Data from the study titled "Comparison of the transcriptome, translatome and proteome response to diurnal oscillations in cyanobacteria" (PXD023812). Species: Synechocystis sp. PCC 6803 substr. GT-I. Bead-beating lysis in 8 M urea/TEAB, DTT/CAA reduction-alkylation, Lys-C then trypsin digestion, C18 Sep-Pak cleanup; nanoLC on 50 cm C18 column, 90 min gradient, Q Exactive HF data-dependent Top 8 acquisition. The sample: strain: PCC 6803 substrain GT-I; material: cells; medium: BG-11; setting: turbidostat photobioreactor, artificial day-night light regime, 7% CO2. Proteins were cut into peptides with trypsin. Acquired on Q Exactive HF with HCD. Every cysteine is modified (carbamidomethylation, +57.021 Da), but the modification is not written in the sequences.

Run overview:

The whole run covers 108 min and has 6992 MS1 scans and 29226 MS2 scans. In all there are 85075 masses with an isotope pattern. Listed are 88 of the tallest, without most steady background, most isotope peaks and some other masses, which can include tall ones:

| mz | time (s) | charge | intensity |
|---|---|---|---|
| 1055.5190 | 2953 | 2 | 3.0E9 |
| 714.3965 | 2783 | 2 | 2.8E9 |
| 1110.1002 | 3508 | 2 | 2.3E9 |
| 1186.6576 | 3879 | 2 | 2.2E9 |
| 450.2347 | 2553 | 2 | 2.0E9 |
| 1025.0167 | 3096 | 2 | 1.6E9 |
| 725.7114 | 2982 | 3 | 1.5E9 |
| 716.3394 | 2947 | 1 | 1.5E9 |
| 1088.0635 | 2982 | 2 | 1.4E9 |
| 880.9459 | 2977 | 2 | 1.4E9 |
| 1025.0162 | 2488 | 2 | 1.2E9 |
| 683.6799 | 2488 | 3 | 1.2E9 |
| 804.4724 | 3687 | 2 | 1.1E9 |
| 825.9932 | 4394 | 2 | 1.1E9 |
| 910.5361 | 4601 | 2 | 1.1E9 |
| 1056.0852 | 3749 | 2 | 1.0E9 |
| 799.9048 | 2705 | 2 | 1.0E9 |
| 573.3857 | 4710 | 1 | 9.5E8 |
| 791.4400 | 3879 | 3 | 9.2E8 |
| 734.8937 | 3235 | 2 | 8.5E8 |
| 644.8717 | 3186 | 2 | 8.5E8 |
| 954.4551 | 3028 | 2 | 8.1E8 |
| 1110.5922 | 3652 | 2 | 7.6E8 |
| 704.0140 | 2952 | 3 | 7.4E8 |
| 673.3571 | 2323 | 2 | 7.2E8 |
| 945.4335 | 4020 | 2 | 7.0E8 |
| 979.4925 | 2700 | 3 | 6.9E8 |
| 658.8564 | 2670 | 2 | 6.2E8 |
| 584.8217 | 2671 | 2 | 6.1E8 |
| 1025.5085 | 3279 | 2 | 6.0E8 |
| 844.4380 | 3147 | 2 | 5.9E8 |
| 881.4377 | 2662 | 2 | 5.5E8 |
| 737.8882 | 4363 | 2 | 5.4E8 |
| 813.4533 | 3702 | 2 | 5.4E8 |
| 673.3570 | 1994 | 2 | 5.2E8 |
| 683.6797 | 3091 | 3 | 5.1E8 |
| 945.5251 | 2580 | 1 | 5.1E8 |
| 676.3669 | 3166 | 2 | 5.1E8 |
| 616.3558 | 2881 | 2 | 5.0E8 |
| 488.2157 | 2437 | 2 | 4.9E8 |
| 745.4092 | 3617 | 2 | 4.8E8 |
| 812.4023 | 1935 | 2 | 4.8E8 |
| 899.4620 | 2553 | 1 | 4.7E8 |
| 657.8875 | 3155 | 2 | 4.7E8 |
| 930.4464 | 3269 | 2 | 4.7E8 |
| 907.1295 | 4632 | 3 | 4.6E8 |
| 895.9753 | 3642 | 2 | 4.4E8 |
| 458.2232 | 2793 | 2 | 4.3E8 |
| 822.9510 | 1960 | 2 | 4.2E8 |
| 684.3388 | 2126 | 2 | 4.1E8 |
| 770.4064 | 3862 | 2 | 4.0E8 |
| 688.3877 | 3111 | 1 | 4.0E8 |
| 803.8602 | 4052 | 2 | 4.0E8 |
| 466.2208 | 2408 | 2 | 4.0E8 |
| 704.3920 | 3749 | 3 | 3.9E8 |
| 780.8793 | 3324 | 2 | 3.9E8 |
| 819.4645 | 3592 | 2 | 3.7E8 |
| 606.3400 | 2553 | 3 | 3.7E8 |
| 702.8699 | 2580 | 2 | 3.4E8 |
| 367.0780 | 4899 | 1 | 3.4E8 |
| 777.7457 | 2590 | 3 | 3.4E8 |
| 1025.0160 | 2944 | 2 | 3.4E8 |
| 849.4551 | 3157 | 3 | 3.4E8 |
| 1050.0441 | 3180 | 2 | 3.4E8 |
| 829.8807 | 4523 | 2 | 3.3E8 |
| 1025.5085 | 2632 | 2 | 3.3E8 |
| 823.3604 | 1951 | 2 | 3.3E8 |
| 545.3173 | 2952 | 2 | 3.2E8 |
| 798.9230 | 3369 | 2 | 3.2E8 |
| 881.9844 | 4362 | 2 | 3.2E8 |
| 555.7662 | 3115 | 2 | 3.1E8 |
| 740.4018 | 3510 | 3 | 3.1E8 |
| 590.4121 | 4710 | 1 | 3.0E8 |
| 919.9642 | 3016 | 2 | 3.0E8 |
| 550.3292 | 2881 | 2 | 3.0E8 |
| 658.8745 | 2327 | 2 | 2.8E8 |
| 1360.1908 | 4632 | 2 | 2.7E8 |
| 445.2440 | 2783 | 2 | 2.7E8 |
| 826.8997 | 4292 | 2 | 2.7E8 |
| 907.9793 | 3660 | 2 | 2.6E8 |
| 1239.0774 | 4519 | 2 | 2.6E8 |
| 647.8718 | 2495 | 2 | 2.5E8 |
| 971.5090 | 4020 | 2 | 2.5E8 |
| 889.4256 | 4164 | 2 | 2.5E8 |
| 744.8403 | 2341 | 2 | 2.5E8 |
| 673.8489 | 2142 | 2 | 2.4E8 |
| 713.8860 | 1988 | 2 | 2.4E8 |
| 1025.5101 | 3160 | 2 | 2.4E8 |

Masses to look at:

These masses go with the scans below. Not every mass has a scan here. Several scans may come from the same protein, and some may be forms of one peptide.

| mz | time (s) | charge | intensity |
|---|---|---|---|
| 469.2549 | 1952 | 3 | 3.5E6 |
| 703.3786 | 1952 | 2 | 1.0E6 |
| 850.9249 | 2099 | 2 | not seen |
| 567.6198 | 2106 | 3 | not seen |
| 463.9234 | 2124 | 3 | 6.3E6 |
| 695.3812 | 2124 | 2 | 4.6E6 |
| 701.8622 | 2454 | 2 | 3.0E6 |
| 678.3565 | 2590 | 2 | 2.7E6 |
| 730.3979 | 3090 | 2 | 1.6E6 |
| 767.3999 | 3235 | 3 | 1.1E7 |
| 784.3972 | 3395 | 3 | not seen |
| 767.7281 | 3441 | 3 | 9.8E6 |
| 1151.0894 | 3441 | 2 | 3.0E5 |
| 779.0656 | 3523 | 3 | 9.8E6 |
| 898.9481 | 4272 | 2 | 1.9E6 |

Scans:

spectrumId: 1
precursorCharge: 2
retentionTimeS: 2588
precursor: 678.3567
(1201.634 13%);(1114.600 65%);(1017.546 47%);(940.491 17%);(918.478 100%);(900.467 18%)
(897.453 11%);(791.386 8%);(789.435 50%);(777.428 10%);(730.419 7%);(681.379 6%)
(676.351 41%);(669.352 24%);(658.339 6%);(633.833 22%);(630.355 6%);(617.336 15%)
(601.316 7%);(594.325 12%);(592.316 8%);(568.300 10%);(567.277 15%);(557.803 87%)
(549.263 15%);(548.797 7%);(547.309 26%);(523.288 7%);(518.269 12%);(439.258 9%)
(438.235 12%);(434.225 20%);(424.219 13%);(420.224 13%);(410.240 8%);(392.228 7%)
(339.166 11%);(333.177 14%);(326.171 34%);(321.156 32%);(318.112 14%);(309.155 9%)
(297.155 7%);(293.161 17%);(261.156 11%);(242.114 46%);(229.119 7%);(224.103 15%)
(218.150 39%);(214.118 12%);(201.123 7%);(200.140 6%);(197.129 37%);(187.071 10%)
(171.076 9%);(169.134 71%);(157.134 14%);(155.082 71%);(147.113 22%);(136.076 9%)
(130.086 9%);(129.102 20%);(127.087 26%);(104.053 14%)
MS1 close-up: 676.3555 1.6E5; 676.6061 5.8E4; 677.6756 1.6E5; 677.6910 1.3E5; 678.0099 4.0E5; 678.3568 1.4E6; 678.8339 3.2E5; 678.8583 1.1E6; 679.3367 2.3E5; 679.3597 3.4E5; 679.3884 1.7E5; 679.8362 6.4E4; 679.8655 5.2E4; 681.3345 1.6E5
Peptide call: [+26.0157]-AGSPVEIELTDAK, very likely
From: Dihydrolipoyl dehydrogenase (lpdA, P72740)
Assigned peaks: 127.087 (a2) | 129.102 (y1-H2O) | 130.086 (y1-NH3) | 147.113 (y1) | 155.082 (b2) | 169.134 (int(PV-CO)) | 187.071 (int(DA)) | 197.129 (int(PV)) | 200.140 (y2-H2O) | 201.123 (y2-NH3) | 214.118 (a3) | 218.150 (y2) | 224.103 (b3-H2O) | 229.119 (int(VE)) | 242.114 (b3) | 321.156 (b4-H2O) | 326.171 (int(PVE)) | 333.177 (y3) | 339.166 (b4) | 410.240 (a5) | 420.224 (b5-H2O) | 434.225 (y4) | 438.235 (b5) | 439.258 (int(PVEI)) | 547.309 (y5) | 548.797 (y10-H2O^2) | 549.263 (b6-H2O) | 557.803 (y10^2) | 567.277 (b6) | 568.300 (int(PVEIE)) | 592.316 (y11-H2O^2) | 601.316 (y11^2) | 658.339 (y6-H2O) | 669.352 (precursor-H2O^2) | 676.351 (y6) | 681.379 (int(PVEIEL)) | 789.435 (y7) | 791.386 (b8-H2O) | 900.467 (y8-H2O) | 918.478 (y8) | 1017.546 (y9) | 1114.600 (y10) | 1201.634 (y11)

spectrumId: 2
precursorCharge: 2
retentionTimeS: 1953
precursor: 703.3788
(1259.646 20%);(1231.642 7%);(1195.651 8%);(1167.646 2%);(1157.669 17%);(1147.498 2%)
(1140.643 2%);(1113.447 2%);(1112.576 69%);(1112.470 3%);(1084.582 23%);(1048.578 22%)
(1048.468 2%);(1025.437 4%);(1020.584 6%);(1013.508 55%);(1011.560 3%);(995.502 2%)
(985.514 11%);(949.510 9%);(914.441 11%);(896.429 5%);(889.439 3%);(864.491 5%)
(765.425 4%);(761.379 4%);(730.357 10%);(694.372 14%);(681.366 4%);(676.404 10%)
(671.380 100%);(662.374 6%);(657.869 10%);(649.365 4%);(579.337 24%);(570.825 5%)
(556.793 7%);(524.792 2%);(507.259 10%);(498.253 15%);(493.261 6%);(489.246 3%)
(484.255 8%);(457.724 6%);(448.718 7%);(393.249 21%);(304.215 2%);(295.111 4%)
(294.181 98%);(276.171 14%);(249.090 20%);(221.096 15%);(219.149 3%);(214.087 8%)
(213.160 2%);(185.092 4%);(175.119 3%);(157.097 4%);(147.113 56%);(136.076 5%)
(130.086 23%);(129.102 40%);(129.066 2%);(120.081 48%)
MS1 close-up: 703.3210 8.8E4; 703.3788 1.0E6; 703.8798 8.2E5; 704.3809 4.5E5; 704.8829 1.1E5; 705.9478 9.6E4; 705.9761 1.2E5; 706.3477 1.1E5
Peptide call: M[+15.9949]TPERVPSVVFK, near certain
From: Peroxiredoxin sll1621 (sll1621, P73728)
Assigned peaks: 120.081 (imm(F)) | 129.102 (y1-H2O) | 130.086 (y1-NH3) | 147.113 (y1) | 185.092 (b2-CH4SO) | 221.096 (a2) | 249.090 (b2) | 276.171 (y2-H2O) | 294.181 (y2) | 393.249 (y3) | 448.718 (b8-H2O^2) | 457.724 (b8^2) | 484.255 (int(TPER)) | 498.253 (b9-H2O^2) | 507.259 (b9^2) | 556.793 (b10^2) | 570.825 (y10-NH3^2) | 579.337 (y10^2) | 671.380 (precursor-CH4SO^2) | 676.404 (y6) | 694.372 (precursor-H2O^2) | 730.357 (b6) | 896.429 (b8-H2O) | 914.441 (b8) | 949.510 (b9-CH4SO) | 985.514 (a9) | 995.502 (b9-H2O) | 1013.508 (b9) | 1048.578 (b10-CH4SO) | 1084.582 (a10) | 1112.576 (b10) | 1140.643 (y10-NH3) | 1157.669 (y10) | 1195.651 (b11-CH4SO) | 1259.646 (b11)

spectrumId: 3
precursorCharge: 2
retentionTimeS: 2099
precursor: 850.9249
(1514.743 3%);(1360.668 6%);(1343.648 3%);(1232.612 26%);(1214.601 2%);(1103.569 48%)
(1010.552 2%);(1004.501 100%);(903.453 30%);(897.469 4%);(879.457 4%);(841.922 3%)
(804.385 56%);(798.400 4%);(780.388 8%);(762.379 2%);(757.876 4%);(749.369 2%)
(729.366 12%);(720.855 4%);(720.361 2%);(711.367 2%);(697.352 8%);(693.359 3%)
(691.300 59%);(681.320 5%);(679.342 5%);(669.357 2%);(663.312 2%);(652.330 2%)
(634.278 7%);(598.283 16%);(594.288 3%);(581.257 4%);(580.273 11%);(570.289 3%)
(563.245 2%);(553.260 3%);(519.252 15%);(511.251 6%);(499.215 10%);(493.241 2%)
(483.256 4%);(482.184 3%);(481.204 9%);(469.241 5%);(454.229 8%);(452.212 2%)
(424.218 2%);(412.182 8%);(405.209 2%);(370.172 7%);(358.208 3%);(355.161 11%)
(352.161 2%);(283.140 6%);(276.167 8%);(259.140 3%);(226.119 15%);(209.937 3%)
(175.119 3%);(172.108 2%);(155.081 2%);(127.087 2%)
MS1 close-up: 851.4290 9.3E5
Peptide call: VSGPQEVTVIGDNETR, near certain
From: Dihydrolipoyl dehydrogenase (lpdA, P72740)
Assigned peaks: 127.087 (int(GP-CO)) | 155.081 (int(GP)) | 175.119 (y1) | 226.119 (b3-H2O) | 259.140 (y2-NH3) | 276.167 (y2) | 283.140 (int(GPQ)) | 355.161 (int(PQE)) | 370.172 (int(SGPQ)) | 405.209 (y3) | 412.182 (int(GPQE)) | 452.212 (b5-NH3) | 454.229 (int(PQEV)) | 469.241 (b5) | 519.252 (y4) | 570.289 (a6) | 580.273 (b6-H2O) | 581.257 (b6-NH3) | 598.283 (b6) | 634.278 (y5) | 669.357 (a7) | 679.342 (b7-H2O) | 691.300 (y6) | 697.352 (b7) | 720.361 (y13-H2O^2) | 720.855 (y13-NH3^2) | 729.366 (y13^2) | 749.369 (y14-NH3^2) | 757.876 (y14^2) | 780.388 (b8-H2O) | 798.400 (b8) | 804.385 (y7) | 841.922 (precursor-H2O^2) | 879.457 (b9-H2O) | 897.469 (b9) | 903.453 (y8) | 1004.501 (y9) | 1010.552 (b10) | 1103.569 (y10) | 1214.601 (y11-H2O) | 1232.612 (y11) | 1343.648 (y12-NH3) | 1360.668 (y12) | 1514.743 (y14)

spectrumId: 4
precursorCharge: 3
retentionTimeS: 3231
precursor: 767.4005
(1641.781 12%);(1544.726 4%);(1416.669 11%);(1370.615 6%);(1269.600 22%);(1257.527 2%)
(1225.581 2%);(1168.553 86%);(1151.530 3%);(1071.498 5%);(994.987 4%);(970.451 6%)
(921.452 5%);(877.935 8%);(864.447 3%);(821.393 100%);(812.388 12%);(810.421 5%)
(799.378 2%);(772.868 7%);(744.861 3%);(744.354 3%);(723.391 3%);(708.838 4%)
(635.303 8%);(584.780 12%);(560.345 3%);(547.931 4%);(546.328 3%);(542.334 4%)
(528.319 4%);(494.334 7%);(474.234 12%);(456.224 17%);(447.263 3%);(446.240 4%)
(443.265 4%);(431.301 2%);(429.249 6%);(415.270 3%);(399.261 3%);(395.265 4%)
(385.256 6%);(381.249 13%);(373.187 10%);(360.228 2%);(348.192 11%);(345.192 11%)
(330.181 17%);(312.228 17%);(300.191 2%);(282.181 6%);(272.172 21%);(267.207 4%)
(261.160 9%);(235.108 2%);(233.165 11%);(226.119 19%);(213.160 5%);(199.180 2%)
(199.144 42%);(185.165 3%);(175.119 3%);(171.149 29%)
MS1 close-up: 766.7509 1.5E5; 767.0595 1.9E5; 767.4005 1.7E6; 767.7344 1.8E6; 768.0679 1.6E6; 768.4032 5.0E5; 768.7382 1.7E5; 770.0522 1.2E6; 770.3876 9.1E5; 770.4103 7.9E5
Peptide call: VVLFSLPGAFTPTCSSNHLPR, near certain
From: Peroxiredoxin sll1621 (sll1621, P73728)
Assigned peaks: 171.149 (a2) | 175.119 (y1) | 185.165 (int(VL-CO)) | 199.144 (b2) | 213.160 (int(VL)) | 226.119 (int(PGA)) | 233.165 (int(LF-CO)) | 235.108 (int(FS)) | 261.160 (int(LF)) | 272.172 (y2) | 312.228 (b3) | 330.181 (int(LFS-H2O)) | 348.192 (int(LFS)) | 360.228 (int(VLF)) | 373.187 (int(PGAF)) | 385.256 (y3) | 447.263 (int(VLFS)) | 474.234 (int(PGAFT)) | 528.319 (b5-H2O) | 546.328 (b5) | 584.780 (y10^2) | 635.303 (y11^2) | 708.838 (y12^2) | 723.391 (y6) | 744.354 (y13^2) | 744.861 (y13^2 isotope) | 772.868 (y14^2) | 810.421 (y7) | 812.388 (y15-H2O^2) | 821.393 (y15^2) | 877.935 (y16^2) | 921.452 (y17^2) | 970.451 (y8) | 994.987 (y18^2) | 1071.498 (y9) | 1151.530 (y10-NH3) | 1168.553 (y10) | 1269.600 (y11) | 1416.669 (y12) | 1544.726 (y14) | 1641.781 (y15)

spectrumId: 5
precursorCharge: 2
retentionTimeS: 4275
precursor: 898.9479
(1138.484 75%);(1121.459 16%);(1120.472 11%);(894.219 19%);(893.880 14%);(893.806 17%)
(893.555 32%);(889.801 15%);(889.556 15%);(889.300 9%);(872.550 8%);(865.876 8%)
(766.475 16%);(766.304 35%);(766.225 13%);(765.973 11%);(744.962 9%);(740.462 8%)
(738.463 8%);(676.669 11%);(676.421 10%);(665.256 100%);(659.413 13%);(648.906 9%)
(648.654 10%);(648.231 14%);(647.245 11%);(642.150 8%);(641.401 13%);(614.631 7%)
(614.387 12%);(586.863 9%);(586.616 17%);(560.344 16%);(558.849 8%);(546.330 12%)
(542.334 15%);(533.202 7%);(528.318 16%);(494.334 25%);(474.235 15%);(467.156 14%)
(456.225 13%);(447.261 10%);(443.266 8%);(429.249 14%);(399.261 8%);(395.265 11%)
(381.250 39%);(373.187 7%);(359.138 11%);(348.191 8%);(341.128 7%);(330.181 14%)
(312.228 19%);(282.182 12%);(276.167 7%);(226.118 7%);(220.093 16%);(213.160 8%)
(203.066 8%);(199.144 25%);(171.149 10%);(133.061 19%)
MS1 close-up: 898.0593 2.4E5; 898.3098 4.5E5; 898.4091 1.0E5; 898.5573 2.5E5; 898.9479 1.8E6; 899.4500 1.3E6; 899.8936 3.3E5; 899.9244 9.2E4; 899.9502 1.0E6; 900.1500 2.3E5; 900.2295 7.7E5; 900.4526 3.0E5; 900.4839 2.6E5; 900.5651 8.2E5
Against scan 4, the neutral mass is about 503.30 Da lighter. Shared peaks include scan 4's b2, b3 and b5. Moved by the same mass: scan 4's y6 to 220.093 (y2 here), y8 to 467.156 (y4 here), y10 to 665.256 (y6 here), y11 to 766.304 (y7 here), y15 to 1138.484 (y11 here).
Peptide call: VVLFSLPGAFTPTCSSN, very likely
From: Peroxiredoxin sll1621 (sll1621, P73728)
Assigned peaks: 133.061 (y1) | 171.149 (a2) | 199.144 (b2) | 203.066 (y2-NH3) | 213.160 (int(VL)) | 220.093 (y2) | 226.118 (int(PGA)) | 312.228 (b3) | 330.181 (int(LFS-H2O)) | 341.128 (int(PTC-H2O)) | 348.191 (int(LFS)) | 359.138 (int(PTC)) | 373.187 (int(PGAF)) | 447.261 (int(VLFS)) | 467.156 (y4) | 474.235 (int(PGAFT)) | 528.318 (b5-H2O) | 533.202 (int(PTCSS)) | 546.330 (b5) | 641.401 (b6-H2O) | 647.245 (y6-H2O) | 648.231 (y6-NH3) | 659.413 (b6) | 665.256 (y6) | 766.304 (y7) | 1120.472 (y11-H2O) | 1121.459 (y11-NH3) | 1138.484 (y11)

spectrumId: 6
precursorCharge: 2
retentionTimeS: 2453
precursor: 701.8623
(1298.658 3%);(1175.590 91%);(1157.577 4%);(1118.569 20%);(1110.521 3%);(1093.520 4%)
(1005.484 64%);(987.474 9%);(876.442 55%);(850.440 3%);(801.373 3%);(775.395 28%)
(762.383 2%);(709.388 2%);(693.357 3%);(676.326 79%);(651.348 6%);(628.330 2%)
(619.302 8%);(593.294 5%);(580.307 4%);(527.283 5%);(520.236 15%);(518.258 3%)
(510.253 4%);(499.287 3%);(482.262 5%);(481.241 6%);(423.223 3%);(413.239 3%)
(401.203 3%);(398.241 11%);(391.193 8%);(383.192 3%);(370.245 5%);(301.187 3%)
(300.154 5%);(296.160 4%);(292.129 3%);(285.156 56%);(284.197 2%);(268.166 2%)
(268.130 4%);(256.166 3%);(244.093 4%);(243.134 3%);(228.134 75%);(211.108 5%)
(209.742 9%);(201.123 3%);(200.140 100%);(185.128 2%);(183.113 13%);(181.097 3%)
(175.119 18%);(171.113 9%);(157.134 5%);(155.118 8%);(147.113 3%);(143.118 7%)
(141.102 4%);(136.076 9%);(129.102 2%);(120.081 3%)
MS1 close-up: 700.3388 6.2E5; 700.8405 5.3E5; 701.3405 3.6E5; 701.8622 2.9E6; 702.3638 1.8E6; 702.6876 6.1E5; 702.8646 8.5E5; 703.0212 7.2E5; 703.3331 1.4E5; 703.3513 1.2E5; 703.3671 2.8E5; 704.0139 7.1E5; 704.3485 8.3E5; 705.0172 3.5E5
Peptide call: NLGLETVGVETDR, near certain
From: Dihydrolipoyl dehydrogenase (lpdA, P72740)
Assigned peaks: 143.118 (int(LG-CO)) | 171.113 (int(LG)) | 175.119 (y1) | 183.113 (int(TV-H2O)) | 200.140 (a2) | 201.123 (int(TV)) | 211.108 (b2-NH3) | 228.134 (b2) | 243.134 (int(LE)) | 256.166 (int(VGV)) | 268.130 (b3-NH3) | 284.197 (int(LGL)) | 285.156 (b3) | 300.154 (int(GLE)) | 370.245 (a4) | 391.193 (y3) | 398.241 (b4) | 401.203 (int(GLET)) | 413.239 (int(LGLE)) | 499.287 (a5) | 510.253 (b5-NH3) | 520.236 (y4) | 527.283 (b5) | 619.302 (y5) | 628.330 (b6) | 676.326 (y6) | 709.388 (b7-H2O) | 775.395 (y7) | 876.442 (y8) | 987.474 (y9-H2O) | 1005.484 (y9) | 1118.569 (y10) | 1157.577 (y11-H2O) | 1175.590 (y11)

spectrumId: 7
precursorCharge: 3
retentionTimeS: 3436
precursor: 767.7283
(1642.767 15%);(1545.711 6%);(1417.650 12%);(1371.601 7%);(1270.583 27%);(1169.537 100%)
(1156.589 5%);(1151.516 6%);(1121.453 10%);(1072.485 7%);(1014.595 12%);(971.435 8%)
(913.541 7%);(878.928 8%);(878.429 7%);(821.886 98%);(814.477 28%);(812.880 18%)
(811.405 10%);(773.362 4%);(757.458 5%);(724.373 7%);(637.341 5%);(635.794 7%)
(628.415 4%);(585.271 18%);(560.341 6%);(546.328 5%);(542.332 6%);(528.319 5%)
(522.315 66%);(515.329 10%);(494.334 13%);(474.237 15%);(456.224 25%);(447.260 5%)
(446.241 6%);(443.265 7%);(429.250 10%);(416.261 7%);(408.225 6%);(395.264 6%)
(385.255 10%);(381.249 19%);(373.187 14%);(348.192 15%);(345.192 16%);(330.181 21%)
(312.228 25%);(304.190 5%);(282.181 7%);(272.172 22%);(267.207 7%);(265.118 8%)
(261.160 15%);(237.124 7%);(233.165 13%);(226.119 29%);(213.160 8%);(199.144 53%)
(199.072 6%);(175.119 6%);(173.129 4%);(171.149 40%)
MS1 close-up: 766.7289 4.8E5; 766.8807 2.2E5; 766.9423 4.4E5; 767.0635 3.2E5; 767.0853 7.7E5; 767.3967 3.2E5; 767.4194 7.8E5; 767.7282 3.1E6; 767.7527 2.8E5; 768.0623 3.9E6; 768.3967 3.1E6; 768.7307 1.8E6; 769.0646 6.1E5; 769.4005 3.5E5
Relative to scan 4, this peptide measures about 0.98 Da heavier. Recurring here: scan 4's b2, b3, b5, y1, y2 and y3. Moved by the same mass: that scan's y6 to 724.373, y7 to 811.405, y8 to 971.435, y9 to 1072.485, y10 to 1169.537.
Peptide call: VVLFSLPGAFTPTCSSN[+0.9840]HLPR, near certain
From: Peroxiredoxin sll1621 (sll1621, P73728)
Assigned peaks: 171.149 (a2) | 175.119 (y1) | 199.144 (b2) | 213.160 (int(VL)) | 226.119 (int(PGA)) | 233.165 (int(LF-CO)) | 261.160 (int(LF)) | 272.172 (y2) | 312.228 (b3) | 330.181 (int(LFS-H2O)) | 348.192 (int(LFS)) | 373.187 (int(PGAF)) | 385.255 (y3) | 447.260 (int(VLFS)) | 474.237 (int(PGAFT)) | 522.315 (y4) | 528.319 (b5-H2O) | 546.328 (b5) | 585.271 (y10^2) | 635.794 (y11^2) | 637.341 (y5) | 724.373 (y6) | 773.362 (y14^2) | 811.405 (y7) | 812.880 (y15-H2O^2) | 821.886 (y15^2) | 878.429 (y16^2) | 878.928 (y16^2 isotope) | 971.435 (y8) | 1072.485 (y9) | 1151.516 (y10-H2O) | 1169.537 (y10) | 1270.583 (y11) | 1417.650 (y12) | 1545.711 (y14) | 1642.767 (y15)

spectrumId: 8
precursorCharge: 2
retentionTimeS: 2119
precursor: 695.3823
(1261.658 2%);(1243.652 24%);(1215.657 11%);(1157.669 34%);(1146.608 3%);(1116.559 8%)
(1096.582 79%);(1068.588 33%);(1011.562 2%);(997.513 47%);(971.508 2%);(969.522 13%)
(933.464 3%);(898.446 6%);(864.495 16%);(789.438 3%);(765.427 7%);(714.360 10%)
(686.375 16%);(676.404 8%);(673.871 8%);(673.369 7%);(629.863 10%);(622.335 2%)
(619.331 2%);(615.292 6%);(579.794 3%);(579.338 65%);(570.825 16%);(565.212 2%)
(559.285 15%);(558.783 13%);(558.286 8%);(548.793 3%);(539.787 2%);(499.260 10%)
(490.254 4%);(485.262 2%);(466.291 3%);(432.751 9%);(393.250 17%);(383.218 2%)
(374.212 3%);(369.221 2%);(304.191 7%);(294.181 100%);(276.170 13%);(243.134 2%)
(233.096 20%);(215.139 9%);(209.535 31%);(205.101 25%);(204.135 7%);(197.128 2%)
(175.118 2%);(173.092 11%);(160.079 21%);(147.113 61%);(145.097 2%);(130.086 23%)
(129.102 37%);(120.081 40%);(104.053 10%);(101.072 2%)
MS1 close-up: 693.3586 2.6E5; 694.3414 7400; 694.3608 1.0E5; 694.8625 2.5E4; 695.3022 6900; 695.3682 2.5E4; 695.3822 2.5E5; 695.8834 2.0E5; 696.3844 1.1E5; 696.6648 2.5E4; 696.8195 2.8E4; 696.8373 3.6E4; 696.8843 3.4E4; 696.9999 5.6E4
Relative to scan 2, this peptide measures about 15.99 Da lighter. The peaks in common include that scan's y1, y2, y3, y6, y10 and y10^2. Shifted by that mass, divided by the ion's charge: that scan's b2 to 233.096, b6 to 714.360, b8 to 898.446, b9 to 997.513, b9^2 to 499.260.
Peptide call: MTPERVPSVVFK, near certain
From: Peroxiredoxin sll1621 (sll1621, P73728)
Assigned peaks: 104.053 (imm(M)) | 120.081 (imm(F)) | 129.102 (y1-H2O) | 130.086 (y1-NH3) | 147.113 (y1) | 197.128 (int(VP)) | 205.101 (a2) | 233.096 (b2) | 276.170 (y2-H2O) | 294.181 (y2) | 393.250 (y3) | 466.291 (y8^2) | 490.254 (b9-H2O^2) | 499.260 (b9^2) | 539.787 (b10-H2O^2) | 548.793 (b10^2) | 570.825 (y10-NH3^2) | 579.338 (y10^2) | 615.292 (b5) | 622.335 (b11^2) | 629.863 (y11^2) | 676.404 (y6) | 686.375 (precursor-H2O^2) | 714.360 (b6) | 898.446 (b8) | 969.522 (a9) | 997.513 (b9) | 1068.588 (a10) | 1096.582 (b10) | 1157.669 (y10) | 1215.657 (a11) | 1243.652 (b11)

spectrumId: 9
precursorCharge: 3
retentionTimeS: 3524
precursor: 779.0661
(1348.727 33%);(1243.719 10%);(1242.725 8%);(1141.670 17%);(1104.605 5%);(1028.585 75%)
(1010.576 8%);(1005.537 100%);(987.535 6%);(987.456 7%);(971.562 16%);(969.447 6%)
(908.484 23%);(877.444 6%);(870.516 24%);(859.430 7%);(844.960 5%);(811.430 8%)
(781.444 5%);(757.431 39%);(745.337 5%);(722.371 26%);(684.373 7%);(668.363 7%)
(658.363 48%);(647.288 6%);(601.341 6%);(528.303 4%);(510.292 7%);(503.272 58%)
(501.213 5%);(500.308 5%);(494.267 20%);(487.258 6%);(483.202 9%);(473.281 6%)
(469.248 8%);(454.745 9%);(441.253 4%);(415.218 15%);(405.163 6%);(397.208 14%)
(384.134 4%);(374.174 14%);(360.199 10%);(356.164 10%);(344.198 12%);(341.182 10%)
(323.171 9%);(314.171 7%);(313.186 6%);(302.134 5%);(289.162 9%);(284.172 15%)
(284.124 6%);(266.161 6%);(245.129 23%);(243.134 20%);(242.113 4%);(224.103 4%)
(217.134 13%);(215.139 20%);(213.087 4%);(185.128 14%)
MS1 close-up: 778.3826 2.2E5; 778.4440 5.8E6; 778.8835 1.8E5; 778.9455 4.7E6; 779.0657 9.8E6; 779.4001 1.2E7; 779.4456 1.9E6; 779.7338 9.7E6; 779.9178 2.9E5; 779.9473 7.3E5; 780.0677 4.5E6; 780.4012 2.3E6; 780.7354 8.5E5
Peptide call: EIMLCPGSVPFVPPGIEIDHK, near certain
From: Dihydrolipoyl dehydrogenase (lpdA, P72740)
Assigned peaks: 215.139 (a2) | 217.134 (int(PF-CO)) | 224.103 (int(PGS-H2O)) | 242.113 (int(PGS)) | 243.134 (b2) | 245.129 (int(PF)) | 266.161 (y2-H2O) | 284.172 (y2) | 341.182 (int(PGSV)) | 344.198 (int(VPF)) | 356.164 (b3-H2O) | 374.174 (b3) | 397.208 (int(PGIE)) | 405.163 (int(MLC)) | 441.253 (int(PFVP)) | 454.745 (y8^2) | 469.248 (b4-H2O) | 487.258 (b4) | 494.267 (y4-H2O) | 503.272 (y9^2) | 510.292 (int(PGIEI)) | 647.288 (b5) | 811.430 (y7) | 844.960 (y16^2) | 908.484 (y8) | 969.447 (b9-H2O) | 987.456 (b9) | 987.535 (y9-H2O) | 1005.537 (y9) | 1104.605 (y10) | 1348.727 (y12)
Another precursor seems to contribute: LAETLGTLVGQLAGGR (2+, m/z 778.44): 185.128 (b2) | 289.162 (y3) | 314.171 (b3) | 360.199 (y4) | 415.218 (b4) | 473.281 (y5) | 528.303 (b5) | 601.341 (y6) | 658.363 (y7) | 757.431 (y8) | 870.516 (y9) | 971.562 (y10) | 1028.585 (y11) | 1141.670 (y12) | 1242.725 (y13)

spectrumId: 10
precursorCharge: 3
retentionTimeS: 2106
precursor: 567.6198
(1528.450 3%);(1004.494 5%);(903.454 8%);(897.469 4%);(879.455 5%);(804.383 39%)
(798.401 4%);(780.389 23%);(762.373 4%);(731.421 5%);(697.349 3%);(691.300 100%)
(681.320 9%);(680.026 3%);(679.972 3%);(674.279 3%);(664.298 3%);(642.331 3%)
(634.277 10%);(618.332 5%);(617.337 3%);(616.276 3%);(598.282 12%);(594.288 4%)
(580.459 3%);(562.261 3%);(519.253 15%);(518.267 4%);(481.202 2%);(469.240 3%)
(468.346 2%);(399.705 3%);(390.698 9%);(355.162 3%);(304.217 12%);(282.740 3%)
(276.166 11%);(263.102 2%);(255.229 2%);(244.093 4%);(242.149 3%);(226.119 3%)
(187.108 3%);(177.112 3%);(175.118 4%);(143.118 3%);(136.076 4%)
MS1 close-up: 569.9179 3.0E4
The same neutral mass as scan 3, at another charge and at about the same time. The peaks in common include that scan's y1, y2, y4, y5, y6, y7, y8 and y9.
Peptide call: VSGPQEVTVIGDNETR, near certain
From: Dihydrolipoyl dehydrogenase (lpdA, P72740)
Assigned peaks: 175.118 (y1) | 187.108 (b2) | 226.119 (b3-H2O) | 244.093 (int(NE)) | 276.166 (y2) | 355.162 (int(PQE)) | 469.240 (b5) | 519.253 (y4) | 598.282 (b6) | 616.276 (y5-H2O) | 634.277 (y5) | 674.279 (y6-NH3) | 691.300 (y6) | 697.349 (b7) | 780.389 (b8-H2O) | 798.401 (b8) | 804.383 (y7) | 879.455 (b9-H2O) | 897.469 (b9) | 903.454 (y8) | 1004.494 (y9)

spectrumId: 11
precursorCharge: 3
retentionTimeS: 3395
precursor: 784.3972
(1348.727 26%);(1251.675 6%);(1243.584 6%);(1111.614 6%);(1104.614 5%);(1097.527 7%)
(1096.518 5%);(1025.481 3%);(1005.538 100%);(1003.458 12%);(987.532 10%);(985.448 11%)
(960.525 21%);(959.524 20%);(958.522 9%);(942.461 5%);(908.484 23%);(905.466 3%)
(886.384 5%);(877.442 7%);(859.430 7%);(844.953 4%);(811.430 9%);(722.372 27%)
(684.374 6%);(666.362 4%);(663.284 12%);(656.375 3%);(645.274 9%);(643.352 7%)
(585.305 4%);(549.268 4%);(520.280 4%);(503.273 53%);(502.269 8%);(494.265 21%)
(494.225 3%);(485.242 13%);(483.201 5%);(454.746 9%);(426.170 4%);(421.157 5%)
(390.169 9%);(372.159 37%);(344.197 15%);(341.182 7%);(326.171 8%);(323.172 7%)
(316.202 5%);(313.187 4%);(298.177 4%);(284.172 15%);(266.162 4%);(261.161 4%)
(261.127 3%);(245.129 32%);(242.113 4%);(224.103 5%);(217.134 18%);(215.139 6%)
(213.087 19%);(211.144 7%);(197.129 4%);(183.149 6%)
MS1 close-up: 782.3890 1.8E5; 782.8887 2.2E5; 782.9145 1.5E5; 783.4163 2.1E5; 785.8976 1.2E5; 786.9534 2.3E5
Compared with scan 9, this peptide measures about 15.99 Da heavier. The peaks in common include scan 9's y7, y8, y8^2, y9, y9^2, y10, y12 and y16^2. Moved by the same mass: that scan's b3 to 390.169, b5 to 663.284, b9 to 1003.458.
Peptide call: EIM[+15.9949]LCPGSVPFVPPGIEIDHK, very likely
From: Dihydrolipoyl dehydrogenase (lpdA, P72740)
Assigned peaks: 197.129 (int(VP)) | 215.139 (a2) | 217.134 (int(PF-CO)) | 224.103 (int(PGS-H2O)) | 242.113 (int(PGS)) | 245.129 (int(PF)) | 261.127 (int(IM[+15.9949])) | 266.162 (y2-H2O) | 284.172 (y2) | 326.171 (b3-CH4SO) | 341.182 (int(PGSV)) | 344.197 (int(VPF)) | 372.159 (b3-H2O) | 390.169 (b3) | 421.157 (int(M[+15.9949]LC)) | 454.746 (y8^2) | 485.242 (b4-H2O) | 503.273 (y9^2) | 585.305 (int(PGSVPF)) | 645.274 (b5-H2O) | 663.284 (b5) | 811.430 (y7) | 844.953 (y16^2) | 886.384 (b8-H2O) | 908.484 (y8) | 985.448 (b9-H2O) | 987.532 (y9-H2O) | 1003.458 (b9) | 1005.538 (y9) | 1104.614 (y10) | 1251.675 (y11) | 1348.727 (y12)

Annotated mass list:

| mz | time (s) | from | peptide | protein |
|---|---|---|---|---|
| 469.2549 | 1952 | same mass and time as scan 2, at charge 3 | M[+15.9949]TPERVPSVVFK | sll1621 |
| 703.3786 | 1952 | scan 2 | M[+15.9949]TPERVPSVVFK | sll1621 |
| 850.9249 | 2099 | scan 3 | VSGPQEVTVIGDNETR | lpdA |
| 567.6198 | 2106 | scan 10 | VSGPQEVTVIGDNETR | lpdA |
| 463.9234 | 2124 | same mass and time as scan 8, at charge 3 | MTPERVPSVVFK | sll1621 |
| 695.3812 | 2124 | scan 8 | MTPERVPSVVFK | sll1621 |
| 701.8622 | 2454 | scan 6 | NLGLETVGVETDR | lpdA |
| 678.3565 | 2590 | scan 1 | [+26.0157]-AGSPVEIELTDAK | lpdA |
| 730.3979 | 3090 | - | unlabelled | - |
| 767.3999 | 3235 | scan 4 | VVLFSLPGAFTPTCSSNHLPR | sll1621 |
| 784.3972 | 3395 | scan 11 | EIM[+15.9949]LCPGSVPFVPPGIEIDHK | lpdA |
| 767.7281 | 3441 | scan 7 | VVLFSLPGAFTPTCSSN[+0.9840]HLPR | sll1621 |
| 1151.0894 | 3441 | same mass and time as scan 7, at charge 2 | VVLFSLPGAFTPTCSSN[+0.9840]HLPR | sll1621 |
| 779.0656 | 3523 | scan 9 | EIMLCPGSVPFVPPGIEIDHK | lpdA |
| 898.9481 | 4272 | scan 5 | VVLFSLPGAFTPTCSSN | sll1621 |

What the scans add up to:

- Scans 1, 3, 6, 9, 10 and 11: 4 peptides of Dihydrolipoyl dehydrogenase (lpdA, P72740). These scans cover residues 121-136, 142-162, 247-259 and 284-296 of its 474 residues.
- Scans 2, 4, 5, 7 and 8: 3 peptides of Peroxiredoxin sll1621 (sll1621, P73728). These scans cover residues 1-12 and 42-62 of its 189 residues.